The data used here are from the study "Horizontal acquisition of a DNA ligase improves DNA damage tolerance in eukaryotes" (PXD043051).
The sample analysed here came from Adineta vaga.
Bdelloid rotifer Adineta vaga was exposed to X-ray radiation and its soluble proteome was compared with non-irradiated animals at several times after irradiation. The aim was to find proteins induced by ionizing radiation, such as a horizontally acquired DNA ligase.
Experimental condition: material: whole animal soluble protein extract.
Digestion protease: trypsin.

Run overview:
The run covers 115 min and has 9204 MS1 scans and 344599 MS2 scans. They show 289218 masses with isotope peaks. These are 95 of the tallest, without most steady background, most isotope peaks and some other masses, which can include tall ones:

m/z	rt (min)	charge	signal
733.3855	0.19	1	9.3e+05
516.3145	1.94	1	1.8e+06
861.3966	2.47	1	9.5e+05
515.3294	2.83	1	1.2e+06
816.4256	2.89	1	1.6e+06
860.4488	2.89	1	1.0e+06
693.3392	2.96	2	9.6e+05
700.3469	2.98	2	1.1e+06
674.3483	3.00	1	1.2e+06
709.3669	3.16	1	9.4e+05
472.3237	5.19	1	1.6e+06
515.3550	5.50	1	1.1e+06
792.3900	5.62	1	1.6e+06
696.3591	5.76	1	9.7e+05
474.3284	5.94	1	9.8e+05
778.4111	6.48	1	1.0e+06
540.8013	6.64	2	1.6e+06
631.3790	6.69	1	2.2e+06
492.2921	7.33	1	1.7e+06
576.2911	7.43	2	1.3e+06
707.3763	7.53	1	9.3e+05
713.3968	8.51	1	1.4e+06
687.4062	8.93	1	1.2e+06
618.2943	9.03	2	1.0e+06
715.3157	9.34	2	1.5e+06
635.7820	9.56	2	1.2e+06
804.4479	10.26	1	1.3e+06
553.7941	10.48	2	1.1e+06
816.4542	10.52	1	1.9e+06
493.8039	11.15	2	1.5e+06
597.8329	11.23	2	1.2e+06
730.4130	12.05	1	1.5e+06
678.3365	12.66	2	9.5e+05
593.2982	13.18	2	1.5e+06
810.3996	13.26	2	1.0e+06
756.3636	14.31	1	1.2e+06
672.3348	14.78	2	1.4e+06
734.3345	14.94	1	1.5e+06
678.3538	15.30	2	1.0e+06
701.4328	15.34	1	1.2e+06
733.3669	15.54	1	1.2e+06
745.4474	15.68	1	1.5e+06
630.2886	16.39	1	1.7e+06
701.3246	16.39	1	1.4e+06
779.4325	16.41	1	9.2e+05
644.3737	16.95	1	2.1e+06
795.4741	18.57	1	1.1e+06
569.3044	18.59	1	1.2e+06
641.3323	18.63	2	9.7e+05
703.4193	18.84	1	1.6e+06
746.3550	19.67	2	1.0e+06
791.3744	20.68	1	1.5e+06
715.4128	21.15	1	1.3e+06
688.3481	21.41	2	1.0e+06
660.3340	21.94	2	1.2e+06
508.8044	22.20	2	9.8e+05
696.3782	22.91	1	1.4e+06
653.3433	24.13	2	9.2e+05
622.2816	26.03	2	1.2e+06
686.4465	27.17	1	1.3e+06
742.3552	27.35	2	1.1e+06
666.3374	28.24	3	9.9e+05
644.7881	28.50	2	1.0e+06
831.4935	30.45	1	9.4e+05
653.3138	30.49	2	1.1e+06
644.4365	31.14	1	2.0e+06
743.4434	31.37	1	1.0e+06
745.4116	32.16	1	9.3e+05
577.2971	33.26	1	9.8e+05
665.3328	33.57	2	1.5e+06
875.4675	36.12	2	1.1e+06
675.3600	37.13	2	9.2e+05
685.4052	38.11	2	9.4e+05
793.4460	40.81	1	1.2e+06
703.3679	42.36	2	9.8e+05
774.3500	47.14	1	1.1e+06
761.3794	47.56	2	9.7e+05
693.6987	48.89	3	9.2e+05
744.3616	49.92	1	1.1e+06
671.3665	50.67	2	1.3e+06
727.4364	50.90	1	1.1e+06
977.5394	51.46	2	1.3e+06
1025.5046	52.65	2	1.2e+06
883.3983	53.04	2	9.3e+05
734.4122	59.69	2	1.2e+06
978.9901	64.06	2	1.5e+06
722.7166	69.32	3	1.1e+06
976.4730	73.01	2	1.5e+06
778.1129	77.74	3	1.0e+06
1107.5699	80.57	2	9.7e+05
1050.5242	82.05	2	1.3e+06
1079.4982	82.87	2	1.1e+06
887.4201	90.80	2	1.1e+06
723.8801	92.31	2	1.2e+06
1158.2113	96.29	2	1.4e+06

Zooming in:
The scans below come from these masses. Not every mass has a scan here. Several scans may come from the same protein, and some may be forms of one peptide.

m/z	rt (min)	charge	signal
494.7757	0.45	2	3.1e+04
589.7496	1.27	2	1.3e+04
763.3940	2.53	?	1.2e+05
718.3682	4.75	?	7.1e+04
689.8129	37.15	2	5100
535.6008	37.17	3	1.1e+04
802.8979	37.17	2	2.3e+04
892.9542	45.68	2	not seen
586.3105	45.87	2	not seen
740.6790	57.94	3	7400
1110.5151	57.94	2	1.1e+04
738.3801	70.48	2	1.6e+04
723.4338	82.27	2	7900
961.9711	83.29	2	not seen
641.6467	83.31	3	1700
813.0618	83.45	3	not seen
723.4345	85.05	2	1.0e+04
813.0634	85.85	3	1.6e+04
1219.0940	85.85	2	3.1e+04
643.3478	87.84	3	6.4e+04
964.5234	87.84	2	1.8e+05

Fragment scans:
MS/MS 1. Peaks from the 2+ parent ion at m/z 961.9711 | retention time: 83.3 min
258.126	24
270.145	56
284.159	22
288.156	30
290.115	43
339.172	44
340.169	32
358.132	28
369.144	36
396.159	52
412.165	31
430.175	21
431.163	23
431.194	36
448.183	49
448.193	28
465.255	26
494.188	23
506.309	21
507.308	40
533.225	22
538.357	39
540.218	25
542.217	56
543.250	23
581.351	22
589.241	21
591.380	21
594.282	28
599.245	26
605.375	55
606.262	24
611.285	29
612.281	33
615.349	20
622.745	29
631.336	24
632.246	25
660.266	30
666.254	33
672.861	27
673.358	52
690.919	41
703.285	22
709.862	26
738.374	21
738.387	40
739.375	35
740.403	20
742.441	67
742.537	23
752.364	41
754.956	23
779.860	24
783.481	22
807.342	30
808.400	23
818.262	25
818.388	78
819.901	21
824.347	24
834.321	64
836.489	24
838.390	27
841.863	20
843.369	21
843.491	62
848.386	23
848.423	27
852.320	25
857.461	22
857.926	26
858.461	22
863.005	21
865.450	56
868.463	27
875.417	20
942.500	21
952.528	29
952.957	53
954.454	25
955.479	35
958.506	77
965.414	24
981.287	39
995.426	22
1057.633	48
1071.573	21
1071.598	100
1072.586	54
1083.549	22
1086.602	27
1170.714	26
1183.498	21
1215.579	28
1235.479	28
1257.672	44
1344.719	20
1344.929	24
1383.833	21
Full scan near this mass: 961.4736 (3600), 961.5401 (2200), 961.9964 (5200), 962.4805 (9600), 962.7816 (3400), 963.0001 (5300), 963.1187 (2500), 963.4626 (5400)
Best match: SSLC(cam)MSWLTDHVFAIR
How sure: 0.99
Protein: Protein HGH1 homolog (BJG266_LOCUS28653, A0A815UZP4, Adineta steineri)
Marked peaks: 270.145 b3-H2O, 288.156 b3, 430.175 b4-H2O, 448.183 b4, 506.309 y4, 605.375 y5, 666.254 b6, 672.861 y11²⁺, 738.374 y12²⁺, 742.441 y6, 818.388 y13²⁺, 834.321 b7-H2O, 857.461 y7, 858.461 y7+i, 952.957 p-H2O²⁺, 958.506 y8, 965.414 b8, 1071.598 y9, 1257.672 y10, 1344.719 y11

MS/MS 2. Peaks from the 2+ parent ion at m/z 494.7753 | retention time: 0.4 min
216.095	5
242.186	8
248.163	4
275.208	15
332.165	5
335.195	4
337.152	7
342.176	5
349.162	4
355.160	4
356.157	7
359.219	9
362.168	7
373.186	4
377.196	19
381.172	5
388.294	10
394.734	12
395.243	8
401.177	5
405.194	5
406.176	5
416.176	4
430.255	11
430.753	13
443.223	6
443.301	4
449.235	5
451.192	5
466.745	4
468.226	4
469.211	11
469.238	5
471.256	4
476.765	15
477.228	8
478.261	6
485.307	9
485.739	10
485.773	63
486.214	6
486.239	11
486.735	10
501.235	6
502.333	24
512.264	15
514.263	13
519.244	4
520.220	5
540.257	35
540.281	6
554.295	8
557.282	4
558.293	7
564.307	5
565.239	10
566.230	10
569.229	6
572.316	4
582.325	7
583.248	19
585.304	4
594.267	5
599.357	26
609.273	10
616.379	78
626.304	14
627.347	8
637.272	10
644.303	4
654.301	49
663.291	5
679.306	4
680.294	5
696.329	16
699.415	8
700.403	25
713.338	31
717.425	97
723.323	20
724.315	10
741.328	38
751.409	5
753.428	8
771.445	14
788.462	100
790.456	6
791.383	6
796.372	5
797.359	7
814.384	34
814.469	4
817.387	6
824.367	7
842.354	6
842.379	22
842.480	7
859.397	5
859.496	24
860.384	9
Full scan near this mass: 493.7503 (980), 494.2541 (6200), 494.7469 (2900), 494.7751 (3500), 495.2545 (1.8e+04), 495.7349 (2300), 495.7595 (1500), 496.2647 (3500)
Best match: EAATNNLKK
How sure: 0.99
Protein: Protein HGH1 homolog (BJG266_LOCUS28653, A0A815UZP4, Adineta steineri)
Marked peaks: 242.186 LK internal, 275.208 y2, 342.176 NNL internal, 355.160 b4-H2O, 359.219 y6²⁺, 388.294 y3, 394.734 y7²⁺, 401.177 ATNN internal, 430.255 y8²⁺, 443.223 TNNL internal, 469.211 b5-H2O, 485.307 y4-NH3, 485.773 p-H2O²⁺, 502.333 y4, 583.248 b6-H2O, 599.357 y5-NH3, 616.379 y5, 696.329 b7-H2O, 699.415 y6-H2O, 700.403 y6-NH3, 717.425 y6, 771.445 y7-NH3, 788.462 y7, 842.480 y8-NH3, 859.496 y8

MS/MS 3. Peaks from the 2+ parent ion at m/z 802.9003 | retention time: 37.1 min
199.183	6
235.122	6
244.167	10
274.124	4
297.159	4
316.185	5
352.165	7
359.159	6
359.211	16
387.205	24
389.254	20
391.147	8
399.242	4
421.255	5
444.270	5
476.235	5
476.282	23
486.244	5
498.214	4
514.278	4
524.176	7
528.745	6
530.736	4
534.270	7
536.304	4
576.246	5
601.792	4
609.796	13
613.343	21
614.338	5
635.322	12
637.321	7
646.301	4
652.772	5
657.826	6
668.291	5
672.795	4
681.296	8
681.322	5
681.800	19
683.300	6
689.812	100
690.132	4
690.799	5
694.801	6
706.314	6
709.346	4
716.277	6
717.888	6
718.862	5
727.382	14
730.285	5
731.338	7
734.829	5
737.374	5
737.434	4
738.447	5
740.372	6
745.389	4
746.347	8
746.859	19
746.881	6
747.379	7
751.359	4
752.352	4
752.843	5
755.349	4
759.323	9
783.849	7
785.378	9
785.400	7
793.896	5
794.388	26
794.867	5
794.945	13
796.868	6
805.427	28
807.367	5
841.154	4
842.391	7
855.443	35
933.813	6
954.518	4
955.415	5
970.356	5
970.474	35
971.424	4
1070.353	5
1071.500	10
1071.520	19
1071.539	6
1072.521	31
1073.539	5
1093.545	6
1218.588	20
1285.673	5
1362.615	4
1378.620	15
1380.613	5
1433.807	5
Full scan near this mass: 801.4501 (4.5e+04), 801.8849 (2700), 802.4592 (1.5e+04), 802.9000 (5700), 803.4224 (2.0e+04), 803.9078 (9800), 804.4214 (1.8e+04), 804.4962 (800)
Best match: LLC(cam)FTDQNHSTIR
How sure: 0.99
Protein: Protein HGH1 homolog (BJG266_LOCUS28653, A0A815UZP4, Adineta steineri)
Marked peaks: 199.183 a2, 274.124 LC(cam) internal, 359.211 a3, 387.205 b3, 389.254 y3, 476.282 y4, 534.270 b4, 609.796 y10²⁺, 613.343 y5, 635.322 b5, 681.296 y11-NH3²⁺, 689.812 y11²⁺, 727.382 y6, 746.347 y12²⁺, 793.896 p-H2O²⁺, 794.388 p-NH3²⁺, 855.443 y7, 970.474 y8, 1071.520 y9, 1218.588 y10, 1378.620 y11

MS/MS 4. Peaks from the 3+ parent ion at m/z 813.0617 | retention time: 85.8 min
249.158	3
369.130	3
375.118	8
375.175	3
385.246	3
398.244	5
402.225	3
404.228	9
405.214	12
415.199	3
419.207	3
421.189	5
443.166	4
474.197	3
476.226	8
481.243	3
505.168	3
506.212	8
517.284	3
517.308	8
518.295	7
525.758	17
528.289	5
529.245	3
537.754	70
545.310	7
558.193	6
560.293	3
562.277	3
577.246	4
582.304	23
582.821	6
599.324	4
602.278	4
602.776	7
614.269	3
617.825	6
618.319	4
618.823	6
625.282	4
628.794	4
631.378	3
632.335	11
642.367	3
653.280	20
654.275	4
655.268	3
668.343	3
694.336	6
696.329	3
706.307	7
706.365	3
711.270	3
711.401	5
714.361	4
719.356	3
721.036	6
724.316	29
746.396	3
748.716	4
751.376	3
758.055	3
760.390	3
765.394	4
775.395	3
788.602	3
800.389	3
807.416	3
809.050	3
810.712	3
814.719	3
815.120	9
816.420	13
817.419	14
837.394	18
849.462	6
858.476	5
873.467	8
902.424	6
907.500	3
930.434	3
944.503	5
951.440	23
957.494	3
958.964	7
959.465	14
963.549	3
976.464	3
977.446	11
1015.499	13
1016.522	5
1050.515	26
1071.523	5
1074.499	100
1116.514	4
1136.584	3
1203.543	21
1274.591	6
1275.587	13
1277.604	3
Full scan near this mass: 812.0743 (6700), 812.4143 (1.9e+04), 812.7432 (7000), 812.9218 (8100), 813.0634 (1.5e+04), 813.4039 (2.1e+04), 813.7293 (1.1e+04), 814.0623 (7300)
Best match: MTC(cam)LFAINVLAEPC(cam)GQEVTQR
How sure: 0.99
Protein: Protein HGH1 homolog (BJG266_LOCUS28653, A0A815UZP4, Adineta steineri)
Marked peaks: 375.118 b3-H2O, 404.228 y3, 421.189 C(cam)LF internal, 506.212 b4, 529.245 y9-NH3²⁺, 537.754 y9²⁺, 602.278 y10²⁺, 625.282 a5, 628.794 y11-H2O²⁺, 632.335 y5, 653.280 b5, 694.336 y12²⁺, 706.307 b6-H2O, 724.316 b6, 760.390 y6, 800.389 y7-NH3, 817.419 y7, 837.394 b7, 951.440 b8, 957.494 y17-H2O²⁺, 977.446 y8, 1050.515 b9, 1074.499 y9, 1203.543 y10, 1274.591 y11

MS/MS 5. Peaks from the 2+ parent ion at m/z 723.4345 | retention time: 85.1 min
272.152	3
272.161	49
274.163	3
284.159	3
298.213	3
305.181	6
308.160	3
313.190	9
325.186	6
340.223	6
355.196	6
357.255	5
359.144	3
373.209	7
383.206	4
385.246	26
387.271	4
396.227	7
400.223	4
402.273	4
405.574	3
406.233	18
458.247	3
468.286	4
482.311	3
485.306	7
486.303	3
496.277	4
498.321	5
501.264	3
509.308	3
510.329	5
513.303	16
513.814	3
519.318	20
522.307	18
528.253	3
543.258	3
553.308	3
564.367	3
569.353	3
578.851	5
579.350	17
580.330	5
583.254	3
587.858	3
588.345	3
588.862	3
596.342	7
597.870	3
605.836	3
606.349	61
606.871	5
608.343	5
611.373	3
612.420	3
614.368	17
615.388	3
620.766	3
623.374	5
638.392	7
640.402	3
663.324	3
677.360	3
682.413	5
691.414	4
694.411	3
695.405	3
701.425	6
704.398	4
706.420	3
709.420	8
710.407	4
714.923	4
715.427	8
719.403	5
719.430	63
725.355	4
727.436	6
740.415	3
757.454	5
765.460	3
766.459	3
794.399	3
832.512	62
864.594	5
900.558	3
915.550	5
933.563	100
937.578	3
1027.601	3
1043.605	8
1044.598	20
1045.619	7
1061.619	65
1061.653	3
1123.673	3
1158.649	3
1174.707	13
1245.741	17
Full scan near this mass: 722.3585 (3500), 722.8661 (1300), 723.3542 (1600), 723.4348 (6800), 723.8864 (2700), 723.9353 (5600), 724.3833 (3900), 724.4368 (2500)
Best match: SLALQTLISLTASK
How sure: 0.50
Alternatives: SLALQTLLSITASK - 0.50
Mass alone cannot separate the I and L versions.
Protein: Protein HGH1 homolog (BJG266_LOCUS28653, A0A815UZP4, Adineta steineri)
Marked peaks, taking the likeliest candidate: 272.161 b3, 298.213 LAL internal, 305.181 y3, 313.190 ALQ internal, 373.209 SLTA internal, 385.246 b4, 406.233 y4, 485.306 a5, 496.277 b5-NH3, 513.303 b5, 519.318 y5, 522.307 y10-H2O²⁺, 578.851 y11-H2O²⁺, 579.350 y11-NH3²⁺, 587.858 y11²⁺, 596.342 b6-H2O, 606.349 y6, 614.368 y12-H2O²⁺, 623.374 y12²⁺, 701.425 y7-H2O, 709.420 b7-H2O, 710.407 b7-NH3, 714.923 p-NH3²⁺, 719.430 y7, 727.436 b7, 832.512 y8, 915.550 y9-H2O, 933.563 y9, 1043.605 y10-H2O, 1044.598 y10-NH3, 1061.619 y10, 1123.673 b11-H2O, 1174.707 y11, 1245.741 y12

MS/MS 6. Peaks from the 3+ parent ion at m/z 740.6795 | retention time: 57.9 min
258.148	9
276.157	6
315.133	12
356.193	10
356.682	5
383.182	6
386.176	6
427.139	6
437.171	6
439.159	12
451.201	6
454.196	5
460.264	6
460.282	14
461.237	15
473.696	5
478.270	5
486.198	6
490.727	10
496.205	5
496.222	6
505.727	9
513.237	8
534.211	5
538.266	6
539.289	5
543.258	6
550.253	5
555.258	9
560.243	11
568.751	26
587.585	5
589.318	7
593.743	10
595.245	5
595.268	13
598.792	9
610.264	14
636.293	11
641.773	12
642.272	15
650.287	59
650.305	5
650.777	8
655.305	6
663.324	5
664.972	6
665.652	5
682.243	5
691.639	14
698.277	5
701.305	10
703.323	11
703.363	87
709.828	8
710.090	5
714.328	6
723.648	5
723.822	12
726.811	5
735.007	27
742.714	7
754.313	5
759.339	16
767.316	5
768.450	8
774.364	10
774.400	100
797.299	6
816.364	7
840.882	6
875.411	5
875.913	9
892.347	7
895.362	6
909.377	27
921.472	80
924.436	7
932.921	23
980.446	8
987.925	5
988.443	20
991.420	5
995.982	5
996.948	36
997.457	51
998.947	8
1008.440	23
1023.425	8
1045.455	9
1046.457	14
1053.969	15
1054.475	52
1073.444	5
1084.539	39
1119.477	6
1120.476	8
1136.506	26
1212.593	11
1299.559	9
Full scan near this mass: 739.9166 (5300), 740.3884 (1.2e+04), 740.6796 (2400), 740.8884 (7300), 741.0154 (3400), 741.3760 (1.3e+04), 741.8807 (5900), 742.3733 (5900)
Best match: LNQDADHDVQYFANEALEK
How sure: 0.99
Protein: Protein HGH1 homolog (BJG266_LOCUS28653, A0A815UZP4, Adineta steineri)
Marked peaks: 258.148 y2-H2O, 276.157 y2, 315.133 QDA internal, 356.193 b3, 439.159 DADH internal, 454.196 b4-NH3, 460.282 y4, 461.237 y8²⁺, 496.205 b9-NH3²⁺, 496.222 YFAN internal, 538.266 VQYF internal, 560.243 b10-NH3²⁺, 568.751 b10²⁺, 589.318 y5, 641.773 b11-NH3²⁺, 642.272 b11-NH3²⁺+i, 650.287 b11²⁺, 664.972 y17³⁺, 703.363 y6, 723.822 b12²⁺, 735.007 p-NH3³⁺, 759.339 b13²⁺, 774.400 y7, 816.364 b14²⁺, 875.411 y15²⁺, 875.913 y15²⁺+i, 892.347 b8-NH3, 909.377 b8, 921.472 y8, 932.921 y16²⁺, 980.446 a9, 988.443 y17-NH3²⁺, 991.420 b9-NH3, 996.948 y17²⁺, 997.457 y17²⁺+i, 1008.440 b9, 1045.455 y18-NH3²⁺, 1053.969 y18²⁺, 1084.539 y9, 1119.477 b10-NH3, 1120.476 b10-NH3+i, 1136.506 b10, 1212.593 y10, 1299.559 b11

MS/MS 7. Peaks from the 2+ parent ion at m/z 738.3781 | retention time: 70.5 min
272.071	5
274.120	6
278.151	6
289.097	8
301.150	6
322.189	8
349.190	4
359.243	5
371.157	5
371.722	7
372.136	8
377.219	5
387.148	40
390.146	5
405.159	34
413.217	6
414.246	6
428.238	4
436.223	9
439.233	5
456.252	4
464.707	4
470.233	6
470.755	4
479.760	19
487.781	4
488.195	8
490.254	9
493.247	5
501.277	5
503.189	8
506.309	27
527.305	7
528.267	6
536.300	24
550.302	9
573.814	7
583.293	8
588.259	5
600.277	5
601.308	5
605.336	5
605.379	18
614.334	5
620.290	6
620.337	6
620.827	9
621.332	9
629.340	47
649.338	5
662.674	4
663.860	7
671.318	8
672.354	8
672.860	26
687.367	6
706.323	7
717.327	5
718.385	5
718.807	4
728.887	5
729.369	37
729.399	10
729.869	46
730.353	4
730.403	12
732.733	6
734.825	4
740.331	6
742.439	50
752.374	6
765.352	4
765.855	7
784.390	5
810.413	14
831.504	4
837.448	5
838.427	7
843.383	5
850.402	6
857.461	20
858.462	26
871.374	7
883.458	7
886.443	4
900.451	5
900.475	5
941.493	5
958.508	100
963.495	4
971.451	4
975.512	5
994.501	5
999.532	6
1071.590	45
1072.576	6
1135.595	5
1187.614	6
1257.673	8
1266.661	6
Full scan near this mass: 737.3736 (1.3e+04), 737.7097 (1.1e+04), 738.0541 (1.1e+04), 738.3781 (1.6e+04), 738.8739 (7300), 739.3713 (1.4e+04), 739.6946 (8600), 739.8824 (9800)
Compared with scan 1, this peptide measures about 447.19 Da lighter. The peaks in common include scan 1's y4, y5, y6, y7, y8, y9, y10 and y11²⁺.
Best match: MSWLTDHVFAIR
How sure: 0.99
Protein: Protein HGH1 homolog (BJG266_LOCUS28653, A0A815UZP4, Adineta steineri)
Marked peaks: 274.120 SW internal, 359.243 y3, 371.722 y6²⁺, 387.148 b3-H2O, 405.159 b3, 470.755 y8-H2O²⁺, 479.760 y8²⁺, 506.309 y4, 536.300 y9²⁺, 605.379 y5, 620.337 y10-H2O²⁺, 620.827 y10-NH3²⁺, 621.332 y10-NH3²⁺+i, 629.340 y10²⁺, 663.860 y11-H2O²⁺, 672.860 y11²⁺, 729.369 p-H2O²⁺, 729.869 p-NH3²⁺, 742.439 y6, 843.383 a7, 857.461 y7, 871.374 b7, 941.493 y8-NH3, 958.508 y8, 1071.590 y9, 1257.673 y10

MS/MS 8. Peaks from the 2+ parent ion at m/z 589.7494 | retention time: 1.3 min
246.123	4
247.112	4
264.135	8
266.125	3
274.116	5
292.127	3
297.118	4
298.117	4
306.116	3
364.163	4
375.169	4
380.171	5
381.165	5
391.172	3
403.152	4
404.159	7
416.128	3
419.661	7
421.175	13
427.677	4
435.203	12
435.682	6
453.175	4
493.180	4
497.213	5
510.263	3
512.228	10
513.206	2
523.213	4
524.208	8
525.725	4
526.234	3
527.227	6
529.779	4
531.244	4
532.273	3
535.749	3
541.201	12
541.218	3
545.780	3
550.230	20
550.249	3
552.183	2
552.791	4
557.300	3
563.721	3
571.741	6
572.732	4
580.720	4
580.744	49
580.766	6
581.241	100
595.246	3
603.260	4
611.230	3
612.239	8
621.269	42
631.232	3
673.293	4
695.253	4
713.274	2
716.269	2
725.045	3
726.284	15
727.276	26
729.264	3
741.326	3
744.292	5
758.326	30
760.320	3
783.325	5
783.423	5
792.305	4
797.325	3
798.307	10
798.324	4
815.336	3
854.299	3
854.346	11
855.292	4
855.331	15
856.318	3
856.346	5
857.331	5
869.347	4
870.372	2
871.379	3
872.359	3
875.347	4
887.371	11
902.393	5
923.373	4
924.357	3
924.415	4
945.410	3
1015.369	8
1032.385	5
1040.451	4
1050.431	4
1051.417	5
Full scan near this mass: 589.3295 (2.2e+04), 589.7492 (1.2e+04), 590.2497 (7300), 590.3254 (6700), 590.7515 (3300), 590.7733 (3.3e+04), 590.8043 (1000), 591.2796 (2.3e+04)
Best match: QYEHADAGC(cam)K
How sure: 0.99
Protein: Protein HGH1 homolog (BJG266_LOCUS28653, A0A815UZP4, Adineta steineri)
Marked peaks: 264.135 a2, 274.116 b2-H2O, 292.127 b2, 364.163 y3, 421.175 b3, 427.677 b8-H2O²⁺, 435.203 y4, 435.682 y8-NH3²⁺, 453.175 EHAD internal, 525.725 y9²⁺, 541.201 b4-NH3, 550.230 y5, 580.744 p-H2O²⁺, 581.241 p-NH3²⁺, 603.260 y6-H2O, 612.239 b5-NH3, 621.269 y6, 726.284 b6-H2O, 727.276 b6-NH3, 744.292 b6, 758.326 y7, 797.325 b7-H2O, 798.307 b7-NH3, 815.336 b7, 854.346 b8-H2O, 855.331 b8-NH3, 869.347 y8-H2O, 872.359 b8, 887.371 y8, 1015.369 b9-NH3, 1032.385 b9, 1050.431 y9

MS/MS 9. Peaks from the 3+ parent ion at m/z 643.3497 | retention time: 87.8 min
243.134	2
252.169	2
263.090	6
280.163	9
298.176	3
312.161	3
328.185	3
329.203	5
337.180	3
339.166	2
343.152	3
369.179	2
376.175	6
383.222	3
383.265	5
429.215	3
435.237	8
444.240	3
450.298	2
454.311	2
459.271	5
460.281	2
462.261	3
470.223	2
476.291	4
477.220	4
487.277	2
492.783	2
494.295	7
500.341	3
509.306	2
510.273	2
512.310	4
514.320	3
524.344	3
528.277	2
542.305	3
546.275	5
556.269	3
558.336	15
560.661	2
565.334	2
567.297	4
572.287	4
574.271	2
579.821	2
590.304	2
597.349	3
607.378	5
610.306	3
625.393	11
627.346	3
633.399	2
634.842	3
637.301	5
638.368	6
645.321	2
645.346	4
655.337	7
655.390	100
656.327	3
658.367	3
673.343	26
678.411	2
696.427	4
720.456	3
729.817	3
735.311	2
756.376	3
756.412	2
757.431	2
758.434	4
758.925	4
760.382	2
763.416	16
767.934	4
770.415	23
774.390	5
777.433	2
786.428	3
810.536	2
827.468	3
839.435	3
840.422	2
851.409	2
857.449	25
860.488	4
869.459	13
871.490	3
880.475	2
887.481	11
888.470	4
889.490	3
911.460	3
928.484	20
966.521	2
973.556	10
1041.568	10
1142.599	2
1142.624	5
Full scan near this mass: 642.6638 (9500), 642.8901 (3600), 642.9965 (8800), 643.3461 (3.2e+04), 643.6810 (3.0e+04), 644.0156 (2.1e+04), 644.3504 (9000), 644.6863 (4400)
Best match: MMLPTVITLASDPVANVR
How sure: 0.99
Protein: Protein HGH1 homolog (BJG266_LOCUS28653, A0A815UZP4, Adineta steineri)
Marked peaks: 263.090 b2, 298.176 PTV internal, 376.175 b3, 459.271 y4, 512.310 PTVIT internal, 546.275 a5, 556.269 b5-H2O, 558.336 y5, 574.271 b5, 625.393 PTVITL internal, 638.368 y6-NH3, 645.346 a6, 655.337 b6-H2O, 655.390 y6, 673.343 b6, 758.434 a7, 767.934 y15-H2O²⁺, 770.415 y7, 786.428 b7, 839.435 y8-H2O, 840.422 y8-NH3, 857.449 y8, 869.459 b8-H2O, 887.481 b8, 911.460 y9-NH3, 928.484 y9, 1041.568 y10, 1142.624 y11

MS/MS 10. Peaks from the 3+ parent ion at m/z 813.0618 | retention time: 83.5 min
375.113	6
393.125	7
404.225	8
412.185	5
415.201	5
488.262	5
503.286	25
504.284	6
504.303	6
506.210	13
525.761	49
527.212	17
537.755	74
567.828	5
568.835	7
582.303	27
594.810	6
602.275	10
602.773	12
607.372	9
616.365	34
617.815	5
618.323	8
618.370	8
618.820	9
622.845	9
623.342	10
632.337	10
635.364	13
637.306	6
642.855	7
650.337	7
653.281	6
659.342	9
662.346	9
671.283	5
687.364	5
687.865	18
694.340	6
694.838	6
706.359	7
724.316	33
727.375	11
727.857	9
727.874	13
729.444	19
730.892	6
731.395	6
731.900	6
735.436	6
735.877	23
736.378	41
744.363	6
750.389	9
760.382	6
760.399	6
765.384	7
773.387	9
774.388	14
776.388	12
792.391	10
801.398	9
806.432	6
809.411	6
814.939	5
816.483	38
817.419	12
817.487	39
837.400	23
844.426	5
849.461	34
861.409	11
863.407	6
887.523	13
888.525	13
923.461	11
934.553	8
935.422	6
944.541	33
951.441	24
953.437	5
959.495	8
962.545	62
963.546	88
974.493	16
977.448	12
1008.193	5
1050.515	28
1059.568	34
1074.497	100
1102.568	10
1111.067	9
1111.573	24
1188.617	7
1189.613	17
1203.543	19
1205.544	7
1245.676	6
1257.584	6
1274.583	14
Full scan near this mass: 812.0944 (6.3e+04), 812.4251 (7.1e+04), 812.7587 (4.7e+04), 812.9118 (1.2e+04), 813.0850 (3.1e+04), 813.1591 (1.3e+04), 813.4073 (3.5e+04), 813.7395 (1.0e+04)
Same precursor as scan 4, but 2 min earlier. Shared peaks include that scan's y7, y8, y9, y9²⁺, y10, y10²⁺, y11 and y12²⁺.
Best match: MTC(cam)LFAINVLAEPC(cam)GQEVTQR
How sure: 0.99
Protein: Protein HGH1 homolog (BJG266_LOCUS28653, A0A815UZP4, Adineta steineri)
Marked peaks: 375.113 b3-H2O, 393.125 b3, 404.225 y3, 503.286 y4, 506.210 b4, 537.755 y9²⁺, 602.275 y10²⁺, 602.773 y10²⁺+i, 632.337 y5, 653.281 b5, 671.283 PC(cam)GQEV internal, 694.340 y12²⁺, 694.838 y12²⁺+i, 724.316 b6, 760.399 y6, 792.391 y14-NH3²⁺, 809.411 a7, 817.419 y7, 837.400 b7, 951.441 b8, 977.448 y8, 1050.515 b9, 1074.497 y9, 1203.543 y10, 1274.583 y11

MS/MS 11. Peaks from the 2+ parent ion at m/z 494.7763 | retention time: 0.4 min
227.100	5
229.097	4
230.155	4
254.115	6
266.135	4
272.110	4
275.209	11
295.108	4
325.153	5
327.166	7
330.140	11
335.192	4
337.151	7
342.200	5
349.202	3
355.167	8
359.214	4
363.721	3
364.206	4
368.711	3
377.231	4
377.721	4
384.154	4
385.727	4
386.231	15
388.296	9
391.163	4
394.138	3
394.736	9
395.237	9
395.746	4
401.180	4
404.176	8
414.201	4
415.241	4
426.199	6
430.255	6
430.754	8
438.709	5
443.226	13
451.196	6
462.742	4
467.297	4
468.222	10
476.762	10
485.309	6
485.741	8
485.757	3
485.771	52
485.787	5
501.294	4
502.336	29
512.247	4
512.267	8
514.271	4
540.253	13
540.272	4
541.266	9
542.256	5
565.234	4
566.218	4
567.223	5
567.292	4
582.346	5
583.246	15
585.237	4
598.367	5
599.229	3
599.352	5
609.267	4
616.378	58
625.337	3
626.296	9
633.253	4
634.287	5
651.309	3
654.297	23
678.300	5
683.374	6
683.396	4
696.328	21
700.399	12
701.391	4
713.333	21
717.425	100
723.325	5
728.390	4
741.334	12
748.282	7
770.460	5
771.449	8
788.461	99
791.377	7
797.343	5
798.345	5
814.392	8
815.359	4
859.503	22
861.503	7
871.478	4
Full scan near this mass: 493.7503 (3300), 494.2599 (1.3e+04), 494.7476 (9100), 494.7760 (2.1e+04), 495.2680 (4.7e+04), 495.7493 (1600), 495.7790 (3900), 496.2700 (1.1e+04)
Same precursor as scan 2 and at about the same time. Recurring here: scan 2's y4, y5, y6, y6²⁺, y7, y7²⁺, y8 and y8²⁺.
Best match: EAATNNLKK
How sure: 0.99
Protein: Protein HGH1 homolog (BJG266_LOCUS28653, A0A815UZP4, Adineta steineri)
Marked peaks: 254.115 b3-H2O, 275.209 y2, 330.140 TNN internal, 355.167 b4-H2O, 359.214 y6²⁺, 385.727 y7-H2O²⁺, 388.296 y3, 394.736 y7²⁺, 401.180 ATNN internal, 430.255 y8²⁺, 443.226 TNNL internal, 485.309 y4-NH3, 485.771 p-H2O²⁺, 502.336 y4, 583.246 b6-H2O, 599.352 y5-NH3, 616.378 y5, 696.328 b7-H2O, 700.399 y6-NH3, 717.425 y6, 770.460 y7-H2O, 771.449 y7-NH3, 788.461 y7, 859.503 y8

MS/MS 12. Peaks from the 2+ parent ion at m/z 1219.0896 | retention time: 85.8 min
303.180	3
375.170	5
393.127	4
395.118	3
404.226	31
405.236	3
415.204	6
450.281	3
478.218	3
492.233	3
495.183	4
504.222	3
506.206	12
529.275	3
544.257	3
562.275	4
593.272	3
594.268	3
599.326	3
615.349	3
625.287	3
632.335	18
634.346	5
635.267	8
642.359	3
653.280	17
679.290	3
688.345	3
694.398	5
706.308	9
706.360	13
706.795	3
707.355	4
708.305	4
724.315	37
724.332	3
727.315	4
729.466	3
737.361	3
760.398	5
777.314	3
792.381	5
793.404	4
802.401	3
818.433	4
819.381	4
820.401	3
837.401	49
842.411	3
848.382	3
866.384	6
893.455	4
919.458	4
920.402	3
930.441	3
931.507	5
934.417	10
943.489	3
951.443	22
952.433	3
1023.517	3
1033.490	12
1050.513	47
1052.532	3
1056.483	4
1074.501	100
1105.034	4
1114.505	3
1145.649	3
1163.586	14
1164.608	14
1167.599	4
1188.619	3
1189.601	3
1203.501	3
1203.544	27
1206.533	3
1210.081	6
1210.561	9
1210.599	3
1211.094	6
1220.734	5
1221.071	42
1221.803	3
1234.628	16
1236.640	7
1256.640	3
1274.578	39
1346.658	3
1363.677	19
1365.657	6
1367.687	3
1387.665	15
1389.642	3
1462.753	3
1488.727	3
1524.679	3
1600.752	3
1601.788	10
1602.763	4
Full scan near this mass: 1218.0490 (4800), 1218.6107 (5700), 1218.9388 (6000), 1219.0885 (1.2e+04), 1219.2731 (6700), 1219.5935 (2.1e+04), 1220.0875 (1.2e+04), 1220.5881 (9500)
The same neutral mass as scan 10, in a different charge state, but 2 min later. The peaks in common include scan 10's b8, b9, y3, y5, y6, y9, y10 and y11.
Best match: MTC(cam)LFAINVLAEPC(cam)GQEVTQR
How sure: 0.99
Protein: Protein HGH1 homolog (BJG266_LOCUS28653, A0A815UZP4, Adineta steineri)
Marked peaks: 303.180 y2, 375.170 TC(cam)L internal, 393.127 b3, 404.226 y3, 478.218 a4, 506.206 b4, 593.272 y10-H2O²⁺, 625.287 a5, 632.335 y5, 635.267 b5-H2O, 653.280 b5, 706.308 b6-H2O, 724.315 b6, 760.398 y6, 792.381 y14-NH3²⁺, 837.401 b7, 934.417 b8-NH3, 951.443 b8, 1033.490 b9-NH3, 1050.513 b9, 1056.483 y9-H2O, 1074.501 y9, 1163.586 b10, 1203.544 y10, 1210.081 p-H2O²⁺, 1234.628 b11, 1274.578 y11, 1346.658 b12-NH3, 1363.677 b12, 1387.665 y12, 1602.763 b14-H2O

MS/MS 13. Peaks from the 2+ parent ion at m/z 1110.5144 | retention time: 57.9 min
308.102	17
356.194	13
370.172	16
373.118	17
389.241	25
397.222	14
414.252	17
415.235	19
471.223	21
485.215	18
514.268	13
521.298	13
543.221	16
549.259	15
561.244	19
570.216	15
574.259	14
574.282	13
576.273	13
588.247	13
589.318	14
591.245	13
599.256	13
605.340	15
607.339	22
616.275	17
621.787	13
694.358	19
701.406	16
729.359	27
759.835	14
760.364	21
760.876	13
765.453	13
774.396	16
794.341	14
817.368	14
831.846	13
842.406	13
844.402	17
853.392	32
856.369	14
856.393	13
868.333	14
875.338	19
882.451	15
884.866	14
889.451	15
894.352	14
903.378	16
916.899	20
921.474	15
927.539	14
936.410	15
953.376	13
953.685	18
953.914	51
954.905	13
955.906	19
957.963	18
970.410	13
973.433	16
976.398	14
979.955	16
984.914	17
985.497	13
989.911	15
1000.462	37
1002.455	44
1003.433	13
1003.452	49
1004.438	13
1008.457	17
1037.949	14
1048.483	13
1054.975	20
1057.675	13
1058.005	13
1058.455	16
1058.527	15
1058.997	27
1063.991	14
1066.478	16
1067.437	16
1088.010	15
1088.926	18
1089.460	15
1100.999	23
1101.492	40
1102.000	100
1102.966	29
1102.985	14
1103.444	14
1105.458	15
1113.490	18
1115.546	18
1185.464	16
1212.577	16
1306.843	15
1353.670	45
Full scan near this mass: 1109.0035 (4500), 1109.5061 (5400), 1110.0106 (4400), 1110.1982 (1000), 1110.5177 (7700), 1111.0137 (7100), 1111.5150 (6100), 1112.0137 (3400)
Same neutral mass as scan 6, in a different charge state and at about the same time. Recurring here: scan 6's b3, b9, y5, y7, y8 and y10.
Best match: LNQDADHDVQYFANEALEK
How sure: 0.90
Protein: Protein HGH1 homolog (BJG266_LOCUS28653, A0A815UZP4, Adineta steineri)
Marked peaks: 356.194 b3, 389.241 y3, 471.223 b4, 589.318 y5, 774.396 y7, 794.341 b7, 921.474 y8, 1008.457 b9, 1101.492 p-H2O²⁺, 1102.000 p-NH3²⁺, 1212.577 y10

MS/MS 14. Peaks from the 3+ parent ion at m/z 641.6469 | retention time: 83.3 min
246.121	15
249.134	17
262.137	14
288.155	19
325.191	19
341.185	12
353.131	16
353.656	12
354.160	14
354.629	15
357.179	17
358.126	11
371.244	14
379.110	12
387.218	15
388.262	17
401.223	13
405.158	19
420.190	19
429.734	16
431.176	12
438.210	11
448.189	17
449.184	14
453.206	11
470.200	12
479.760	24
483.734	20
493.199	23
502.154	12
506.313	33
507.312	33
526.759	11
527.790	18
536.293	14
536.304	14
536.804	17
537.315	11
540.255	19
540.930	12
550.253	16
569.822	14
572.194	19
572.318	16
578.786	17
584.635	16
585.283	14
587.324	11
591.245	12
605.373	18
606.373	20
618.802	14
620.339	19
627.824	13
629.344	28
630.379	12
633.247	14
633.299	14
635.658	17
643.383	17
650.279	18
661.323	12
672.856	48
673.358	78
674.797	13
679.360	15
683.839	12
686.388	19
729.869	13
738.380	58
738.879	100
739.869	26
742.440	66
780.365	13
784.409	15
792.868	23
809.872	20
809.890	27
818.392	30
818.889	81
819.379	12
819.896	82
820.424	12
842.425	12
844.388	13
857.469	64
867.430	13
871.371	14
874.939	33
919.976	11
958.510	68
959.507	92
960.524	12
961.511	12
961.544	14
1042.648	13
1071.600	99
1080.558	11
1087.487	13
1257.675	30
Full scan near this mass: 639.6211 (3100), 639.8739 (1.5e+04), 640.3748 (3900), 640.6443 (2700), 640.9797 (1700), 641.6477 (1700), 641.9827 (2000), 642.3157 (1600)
Same neutral mass as scan 1, in a different charge state and at about the same time. The peaks in common include scan 1's y6, y7, y8, y9, y10, y11²⁺, y12²⁺ and y13²⁺.
Best match: SSLC(cam)MSWLTDHVFAIR
How sure: 0.99
Protein: Protein HGH1 homolog (BJG266_LOCUS28653, A0A815UZP4, Adineta steineri)
Marked peaks: 288.155 b3, 379.110 C(cam)MS internal, 401.223 WLT internal, 405.158 MSW internal, 420.190 a4, 448.189 b4, 479.760 y8²⁺, 506.313 y4, 527.790 y9-NH3²⁺, 536.304 y9²⁺, 536.804 y9²⁺+i, 605.373 y5, 620.339 y10-H2O²⁺, 629.344 y10²⁺, 672.856 y11²⁺, 673.358 y11²⁺+i, 729.869 y12-NH3²⁺, 738.380 y12²⁺, 738.879 y12²⁺+i, 742.440 y6, 809.872 y13-NH3²⁺, 818.392 y13²⁺, 857.469 y7, 874.939 y14²⁺, 958.510 y8, 1071.600 y9, 1257.675 y10

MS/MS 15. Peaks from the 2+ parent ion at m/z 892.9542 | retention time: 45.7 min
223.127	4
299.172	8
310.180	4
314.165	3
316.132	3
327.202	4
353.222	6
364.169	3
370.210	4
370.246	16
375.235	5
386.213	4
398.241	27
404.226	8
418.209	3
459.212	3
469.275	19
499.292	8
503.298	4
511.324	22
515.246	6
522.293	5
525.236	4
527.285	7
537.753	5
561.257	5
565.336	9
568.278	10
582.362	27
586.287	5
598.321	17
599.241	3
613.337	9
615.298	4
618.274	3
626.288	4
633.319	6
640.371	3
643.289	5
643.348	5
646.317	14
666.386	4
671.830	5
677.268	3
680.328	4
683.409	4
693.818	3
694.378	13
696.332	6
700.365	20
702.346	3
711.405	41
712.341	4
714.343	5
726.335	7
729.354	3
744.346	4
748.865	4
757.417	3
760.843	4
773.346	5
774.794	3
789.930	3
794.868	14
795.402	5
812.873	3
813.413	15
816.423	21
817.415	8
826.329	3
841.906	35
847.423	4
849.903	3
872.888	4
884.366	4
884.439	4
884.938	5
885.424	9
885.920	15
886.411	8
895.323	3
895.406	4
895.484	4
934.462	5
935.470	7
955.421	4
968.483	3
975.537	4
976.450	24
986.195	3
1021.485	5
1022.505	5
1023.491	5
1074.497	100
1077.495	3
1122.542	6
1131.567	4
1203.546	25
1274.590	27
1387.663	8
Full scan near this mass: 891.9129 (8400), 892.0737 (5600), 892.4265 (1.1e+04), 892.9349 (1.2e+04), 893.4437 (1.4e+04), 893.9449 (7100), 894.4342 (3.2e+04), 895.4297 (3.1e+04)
Against scan 4, the neutral mass is about 652.27 Da lighter. Shared peaks include scan 4's y3, y7, y9, y9²⁺, y10 and y11. Moved by the same mass: scan 4's b8 to 299.172 (b3 here), b9 to 398.241 (b4 here).
Best match: AINVLAEPC(cam)GQEVTQR
How sure: 0.99
Protein: Protein HGH1 homolog (BJG266_LOCUS28653, A0A815UZP4, Adineta steineri)
Marked peaks: 299.172 b3, 327.202 INV internal, 370.246 a4, 386.213 y3-H2O, 398.241 b4, 404.226 y3, 503.298 y4, 511.324 b5, 537.753 y9²⁺, 565.336 b6-NH3, 582.362 b6, 683.409 a7, 694.378 b7-NH3, 711.405 b7, 817.415 y7, 884.439 p-NH3²⁺, 884.938 p-NH3²⁺+i, 968.483 b9, 1074.497 y9, 1203.546 y10, 1274.590 y11, 1387.663 y12

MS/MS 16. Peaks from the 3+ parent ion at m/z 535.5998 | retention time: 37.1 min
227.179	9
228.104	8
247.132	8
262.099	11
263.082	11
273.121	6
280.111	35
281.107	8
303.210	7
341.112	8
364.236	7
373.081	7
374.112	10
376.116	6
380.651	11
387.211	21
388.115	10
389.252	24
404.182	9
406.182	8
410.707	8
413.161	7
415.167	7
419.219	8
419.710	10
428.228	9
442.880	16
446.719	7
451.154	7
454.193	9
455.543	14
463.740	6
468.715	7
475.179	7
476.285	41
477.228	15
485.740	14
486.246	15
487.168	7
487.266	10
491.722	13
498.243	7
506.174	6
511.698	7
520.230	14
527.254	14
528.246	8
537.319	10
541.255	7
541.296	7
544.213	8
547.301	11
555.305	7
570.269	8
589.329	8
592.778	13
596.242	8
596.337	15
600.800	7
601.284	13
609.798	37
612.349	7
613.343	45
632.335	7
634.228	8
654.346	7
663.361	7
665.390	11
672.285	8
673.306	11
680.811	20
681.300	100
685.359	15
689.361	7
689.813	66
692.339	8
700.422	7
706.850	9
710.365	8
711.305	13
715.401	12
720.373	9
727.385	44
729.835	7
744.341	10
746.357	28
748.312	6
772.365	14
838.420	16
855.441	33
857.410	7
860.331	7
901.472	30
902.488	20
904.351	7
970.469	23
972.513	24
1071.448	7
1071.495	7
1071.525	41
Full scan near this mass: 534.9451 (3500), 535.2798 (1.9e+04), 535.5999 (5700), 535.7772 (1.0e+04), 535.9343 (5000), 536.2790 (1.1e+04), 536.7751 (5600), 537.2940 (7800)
The same neutral mass as scan 3, in a different charge state and at about the same time. The peaks in common include that scan's y5, y6, y7, y8, y9, y10²⁺, y11²⁺ and y12²⁺.
Best match: LLC(cam)FTDQNHSTIR
How sure: 0.99
Protein: Protein HGH1 homolog (BJG266_LOCUS28653, A0A815UZP4, Adineta steineri)
Marked peaks: 227.179 b2, 387.211 b3, 389.252 y3, 419.219 y7-H2O²⁺, 419.710 y7-NH3²⁺, 428.228 y7²⁺, 476.285 y4, 477.228 y8-NH3²⁺, 485.740 y8²⁺, 486.246 y8²⁺+i, 527.254 y9-H2O²⁺, 600.800 y10-H2O²⁺, 601.284 y10-NH3²⁺, 609.798 y10²⁺, 613.343 y5, 680.811 y11-H2O²⁺, 681.300 y11-NH3²⁺, 689.813 y11²⁺, 710.365 y6-NH3, 727.385 y6, 746.357 y12²⁺, 838.420 y7-NH3, 855.441 y7, 970.469 y8, 1071.525 y9

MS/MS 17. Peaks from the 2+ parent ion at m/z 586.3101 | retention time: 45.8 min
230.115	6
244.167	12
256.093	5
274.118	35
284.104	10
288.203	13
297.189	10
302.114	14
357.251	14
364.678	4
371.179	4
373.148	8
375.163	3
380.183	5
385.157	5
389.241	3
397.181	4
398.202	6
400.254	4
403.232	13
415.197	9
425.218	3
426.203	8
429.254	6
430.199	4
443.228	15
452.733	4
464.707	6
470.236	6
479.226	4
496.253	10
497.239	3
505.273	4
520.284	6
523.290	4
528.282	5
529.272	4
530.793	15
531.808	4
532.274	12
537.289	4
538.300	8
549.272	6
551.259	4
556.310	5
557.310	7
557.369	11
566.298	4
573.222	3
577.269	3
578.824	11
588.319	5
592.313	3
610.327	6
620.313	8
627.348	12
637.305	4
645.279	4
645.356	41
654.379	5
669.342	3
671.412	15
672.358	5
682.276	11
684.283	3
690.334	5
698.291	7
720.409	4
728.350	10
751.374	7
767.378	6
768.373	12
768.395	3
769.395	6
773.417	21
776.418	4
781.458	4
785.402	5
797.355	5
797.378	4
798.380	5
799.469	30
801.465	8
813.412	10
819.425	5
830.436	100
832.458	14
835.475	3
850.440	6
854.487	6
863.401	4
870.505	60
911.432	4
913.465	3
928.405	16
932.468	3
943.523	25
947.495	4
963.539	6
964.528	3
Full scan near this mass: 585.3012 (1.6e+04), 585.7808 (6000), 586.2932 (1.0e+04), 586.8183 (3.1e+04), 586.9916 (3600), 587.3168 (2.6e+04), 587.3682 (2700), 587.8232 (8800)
Best match: DWAQNTVIPK
How sure: 0.99
Protein: Protein HGH1 homolog (BJG266_LOCUS28653, A0A815UZP4, Adineta steineri)
Marked peaks: 244.167 y2, 274.118 a2, 284.104 b2-H2O, 302.114 b2, 357.251 y3, 373.148 b3, 415.197 AQNT internal, 443.228 QNTV internal, 520.284 y9-NH3²⁺, 557.369 y5, 654.379 y6-NH3, 671.412 y6, 698.291 b6-H2O, 781.458 y7-H2O, 797.355 b7-H2O, 799.469 y7, 870.505 y8, 911.432 b8-NH3
Probable second peptide in the scan: AGTLGQLEDLR (2+, m/z 586.82): 230.115 b3, 288.203 y2, 403.232 y3, 528.282 b6, 532.274 y4, 645.356 y5, 773.417 y6, 830.436 y7, 943.523 y8

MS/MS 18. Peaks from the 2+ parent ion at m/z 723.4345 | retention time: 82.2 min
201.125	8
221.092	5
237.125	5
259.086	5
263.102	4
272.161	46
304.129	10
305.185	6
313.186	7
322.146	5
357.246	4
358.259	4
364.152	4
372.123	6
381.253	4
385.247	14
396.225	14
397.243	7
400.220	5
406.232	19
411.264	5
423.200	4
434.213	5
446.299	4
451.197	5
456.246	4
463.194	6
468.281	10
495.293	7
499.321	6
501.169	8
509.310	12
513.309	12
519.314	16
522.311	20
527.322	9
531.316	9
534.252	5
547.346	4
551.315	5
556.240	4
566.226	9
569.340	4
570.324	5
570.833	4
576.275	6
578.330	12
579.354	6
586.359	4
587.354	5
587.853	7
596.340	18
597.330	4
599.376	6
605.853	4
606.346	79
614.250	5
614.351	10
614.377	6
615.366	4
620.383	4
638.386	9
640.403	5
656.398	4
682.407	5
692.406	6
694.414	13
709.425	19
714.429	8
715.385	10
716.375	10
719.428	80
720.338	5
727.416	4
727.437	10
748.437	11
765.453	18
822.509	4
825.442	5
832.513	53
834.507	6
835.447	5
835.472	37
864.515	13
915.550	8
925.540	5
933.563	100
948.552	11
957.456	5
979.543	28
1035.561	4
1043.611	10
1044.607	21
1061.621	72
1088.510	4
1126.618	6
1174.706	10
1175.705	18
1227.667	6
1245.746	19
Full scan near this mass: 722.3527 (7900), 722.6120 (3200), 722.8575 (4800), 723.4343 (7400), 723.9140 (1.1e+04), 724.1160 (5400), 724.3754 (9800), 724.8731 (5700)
Best match: SLALQTLISLTASK
How sure: 0.50
Alternatives: SLALQTLLSITASK - 0.50
Mass alone cannot separate the I and L versions.
Protein: Protein HGH1 homolog (BJG266_LOCUS28653, A0A815UZP4, Adineta steineri)
Marked peaks, taking the likeliest candidate: 201.125 b2, 272.161 b3, 305.185 y3, 313.186 ALQ internal, 385.247 b4, 406.232 y4, 495.293 b5-H2O, 513.309 b5, 519.314 y5, 522.311 y10-H2O²⁺, 531.316 y10²⁺, 586.359 a6, 587.853 y11²⁺, 596.340 b6-H2O, 597.330 b6-NH3, 606.346 y6, 614.351 b6, 614.377 y12-H2O²⁺, 709.425 b7-H2O, 714.429 p-H2O²⁺, 719.428 y7, 727.437 b7, 822.509 b8-H2O, 832.513 y8, 915.550 y9-H2O, 933.563 y9, 1043.611 y10-H2O, 1044.607 y10-NH3, 1061.621 y10, 1174.706 y11, 1245.746 y12
Probable second peptide in the scan: GYTFDVAFTSVLK (2+, m/z 724.38): 221.092 b2, 446.299 y4, 547.346 y5, 694.414 y6, 765.453 y7, 864.515 y8, 979.543 y9, 1126.618 y10, 1227.667 y11

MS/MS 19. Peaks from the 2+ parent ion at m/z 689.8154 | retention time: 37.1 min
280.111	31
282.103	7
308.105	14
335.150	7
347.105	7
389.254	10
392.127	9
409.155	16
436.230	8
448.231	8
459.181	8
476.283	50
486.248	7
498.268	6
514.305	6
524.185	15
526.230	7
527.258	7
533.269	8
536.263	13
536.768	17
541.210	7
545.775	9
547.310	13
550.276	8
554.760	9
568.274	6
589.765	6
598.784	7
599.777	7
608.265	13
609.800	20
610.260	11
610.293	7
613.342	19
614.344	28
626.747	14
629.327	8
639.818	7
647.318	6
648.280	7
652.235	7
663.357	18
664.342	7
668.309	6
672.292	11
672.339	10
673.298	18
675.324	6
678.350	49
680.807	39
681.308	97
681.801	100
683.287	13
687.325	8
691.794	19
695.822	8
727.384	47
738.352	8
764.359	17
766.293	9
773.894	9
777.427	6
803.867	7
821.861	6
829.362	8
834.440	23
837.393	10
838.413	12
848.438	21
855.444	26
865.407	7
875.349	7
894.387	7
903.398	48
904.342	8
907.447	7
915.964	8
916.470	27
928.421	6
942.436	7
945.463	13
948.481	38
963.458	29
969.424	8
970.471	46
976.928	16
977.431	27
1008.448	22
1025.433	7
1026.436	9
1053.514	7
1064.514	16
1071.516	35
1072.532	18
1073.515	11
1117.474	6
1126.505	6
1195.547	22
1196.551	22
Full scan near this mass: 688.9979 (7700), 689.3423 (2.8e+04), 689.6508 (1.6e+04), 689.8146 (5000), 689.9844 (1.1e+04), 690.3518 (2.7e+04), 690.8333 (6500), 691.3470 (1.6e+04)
Relative to scan 16, this peptide measures about 226.16 Da lighter. The two peak together, so the shorter may have broken off the longer in the ion source. Shared peaks include that scan's y3, y4, y5, y6, y7, y8, y9 and y10²⁺.
Best match: C(cam)FTDQNHSTIR
How sure: 0.99
Protein: Protein HGH1 homolog (BJG266_LOCUS28653, A0A815UZP4, Adineta steineri)
Marked peaks: 280.111 a2, 308.105 b2, 389.254 y3, 409.155 b3, 459.181 TDQN internal, 476.283 y4, 524.185 b4, 527.258 y9-H2O²⁺, 536.263 y9²⁺, 536.768 y9²⁺+i, 609.800 y10²⁺, 613.342 y5, 652.235 b5, 680.807 p-H2O²⁺, 681.308 p-NH3²⁺, 727.384 y6, 766.293 b6, 838.413 y7-NH3, 855.444 y7, 970.471 y8, 1053.514 y9-H2O, 1071.516 y9

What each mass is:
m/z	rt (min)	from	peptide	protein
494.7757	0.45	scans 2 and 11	EAATNNLKK	Protein HGH1 homolog (A0A815UZP4)
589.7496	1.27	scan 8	QYEHADAGC(cam)K	Protein HGH1 homolog (A0A815UZP4)
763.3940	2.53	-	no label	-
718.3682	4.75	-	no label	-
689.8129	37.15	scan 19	C(cam)FTDQNHSTIR	Protein HGH1 homolog (A0A815UZP4)
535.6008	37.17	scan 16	LLC(cam)FTDQNHSTIR	Protein HGH1 homolog (A0A815UZP4)
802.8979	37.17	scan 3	LLC(cam)FTDQNHSTIR	Protein HGH1 homolog (A0A815UZP4)
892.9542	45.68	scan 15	AINVLAEPC(cam)GQEVTQR	Protein HGH1 homolog (A0A815UZP4)
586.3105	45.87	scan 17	DWAQNTVIPK	Protein HGH1 homolog (A0A815UZP4)
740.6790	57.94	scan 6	LNQDADHDVQYFANEALEK	Protein HGH1 homolog (A0A815UZP4)
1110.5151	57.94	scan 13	LNQDADHDVQYFANEALEK	Protein HGH1 homolog (A0A815UZP4)
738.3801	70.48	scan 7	MSWLTDHVFAIR	Protein HGH1 homolog (A0A815UZP4)
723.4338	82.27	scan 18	SLALQTLISLTASK (I or L uncertain)	Protein HGH1 homolog (A0A815UZP4)
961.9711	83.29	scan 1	SSLC(cam)MSWLTDHVFAIR	Protein HGH1 homolog (A0A815UZP4)
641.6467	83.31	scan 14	SSLC(cam)MSWLTDHVFAIR	Protein HGH1 homolog (A0A815UZP4)
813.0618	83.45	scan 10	MTC(cam)LFAINVLAEPC(cam)GQEVTQR	Protein HGH1 homolog (A0A815UZP4)
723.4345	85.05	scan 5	SLALQTLISLTASK (I or L uncertain)	Protein HGH1 homolog (A0A815UZP4)
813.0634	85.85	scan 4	MTC(cam)LFAINVLAEPC(cam)GQEVTQR	Protein HGH1 homolog (A0A815UZP4)
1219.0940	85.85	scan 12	MTC(cam)LFAINVLAEPC(cam)GQEVTQR	Protein HGH1 homolog (A0A815UZP4)
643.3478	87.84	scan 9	MMLPTVITLASDPVANVR	Protein HGH1 homolog (A0A815UZP4)
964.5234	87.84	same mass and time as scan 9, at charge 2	MMLPTVITLASDPVANVR	Protein HGH1 homolog (A0A815UZP4)

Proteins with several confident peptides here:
- Scans 1, 2, 3, 4, 5, 6, 7, 8, 9, 10, 11, 12, 13, 14, 15, 16, 17, 18 and 19: 12 peptides of Protein HGH1 homolog (BJG266_LOCUS28653, A0A815UZP4, Adineta steineri). These scans cover residues 446-470, 478-487, 501-539, 569-587, 632-645, 723-732 and 810-822 of its 991 residues.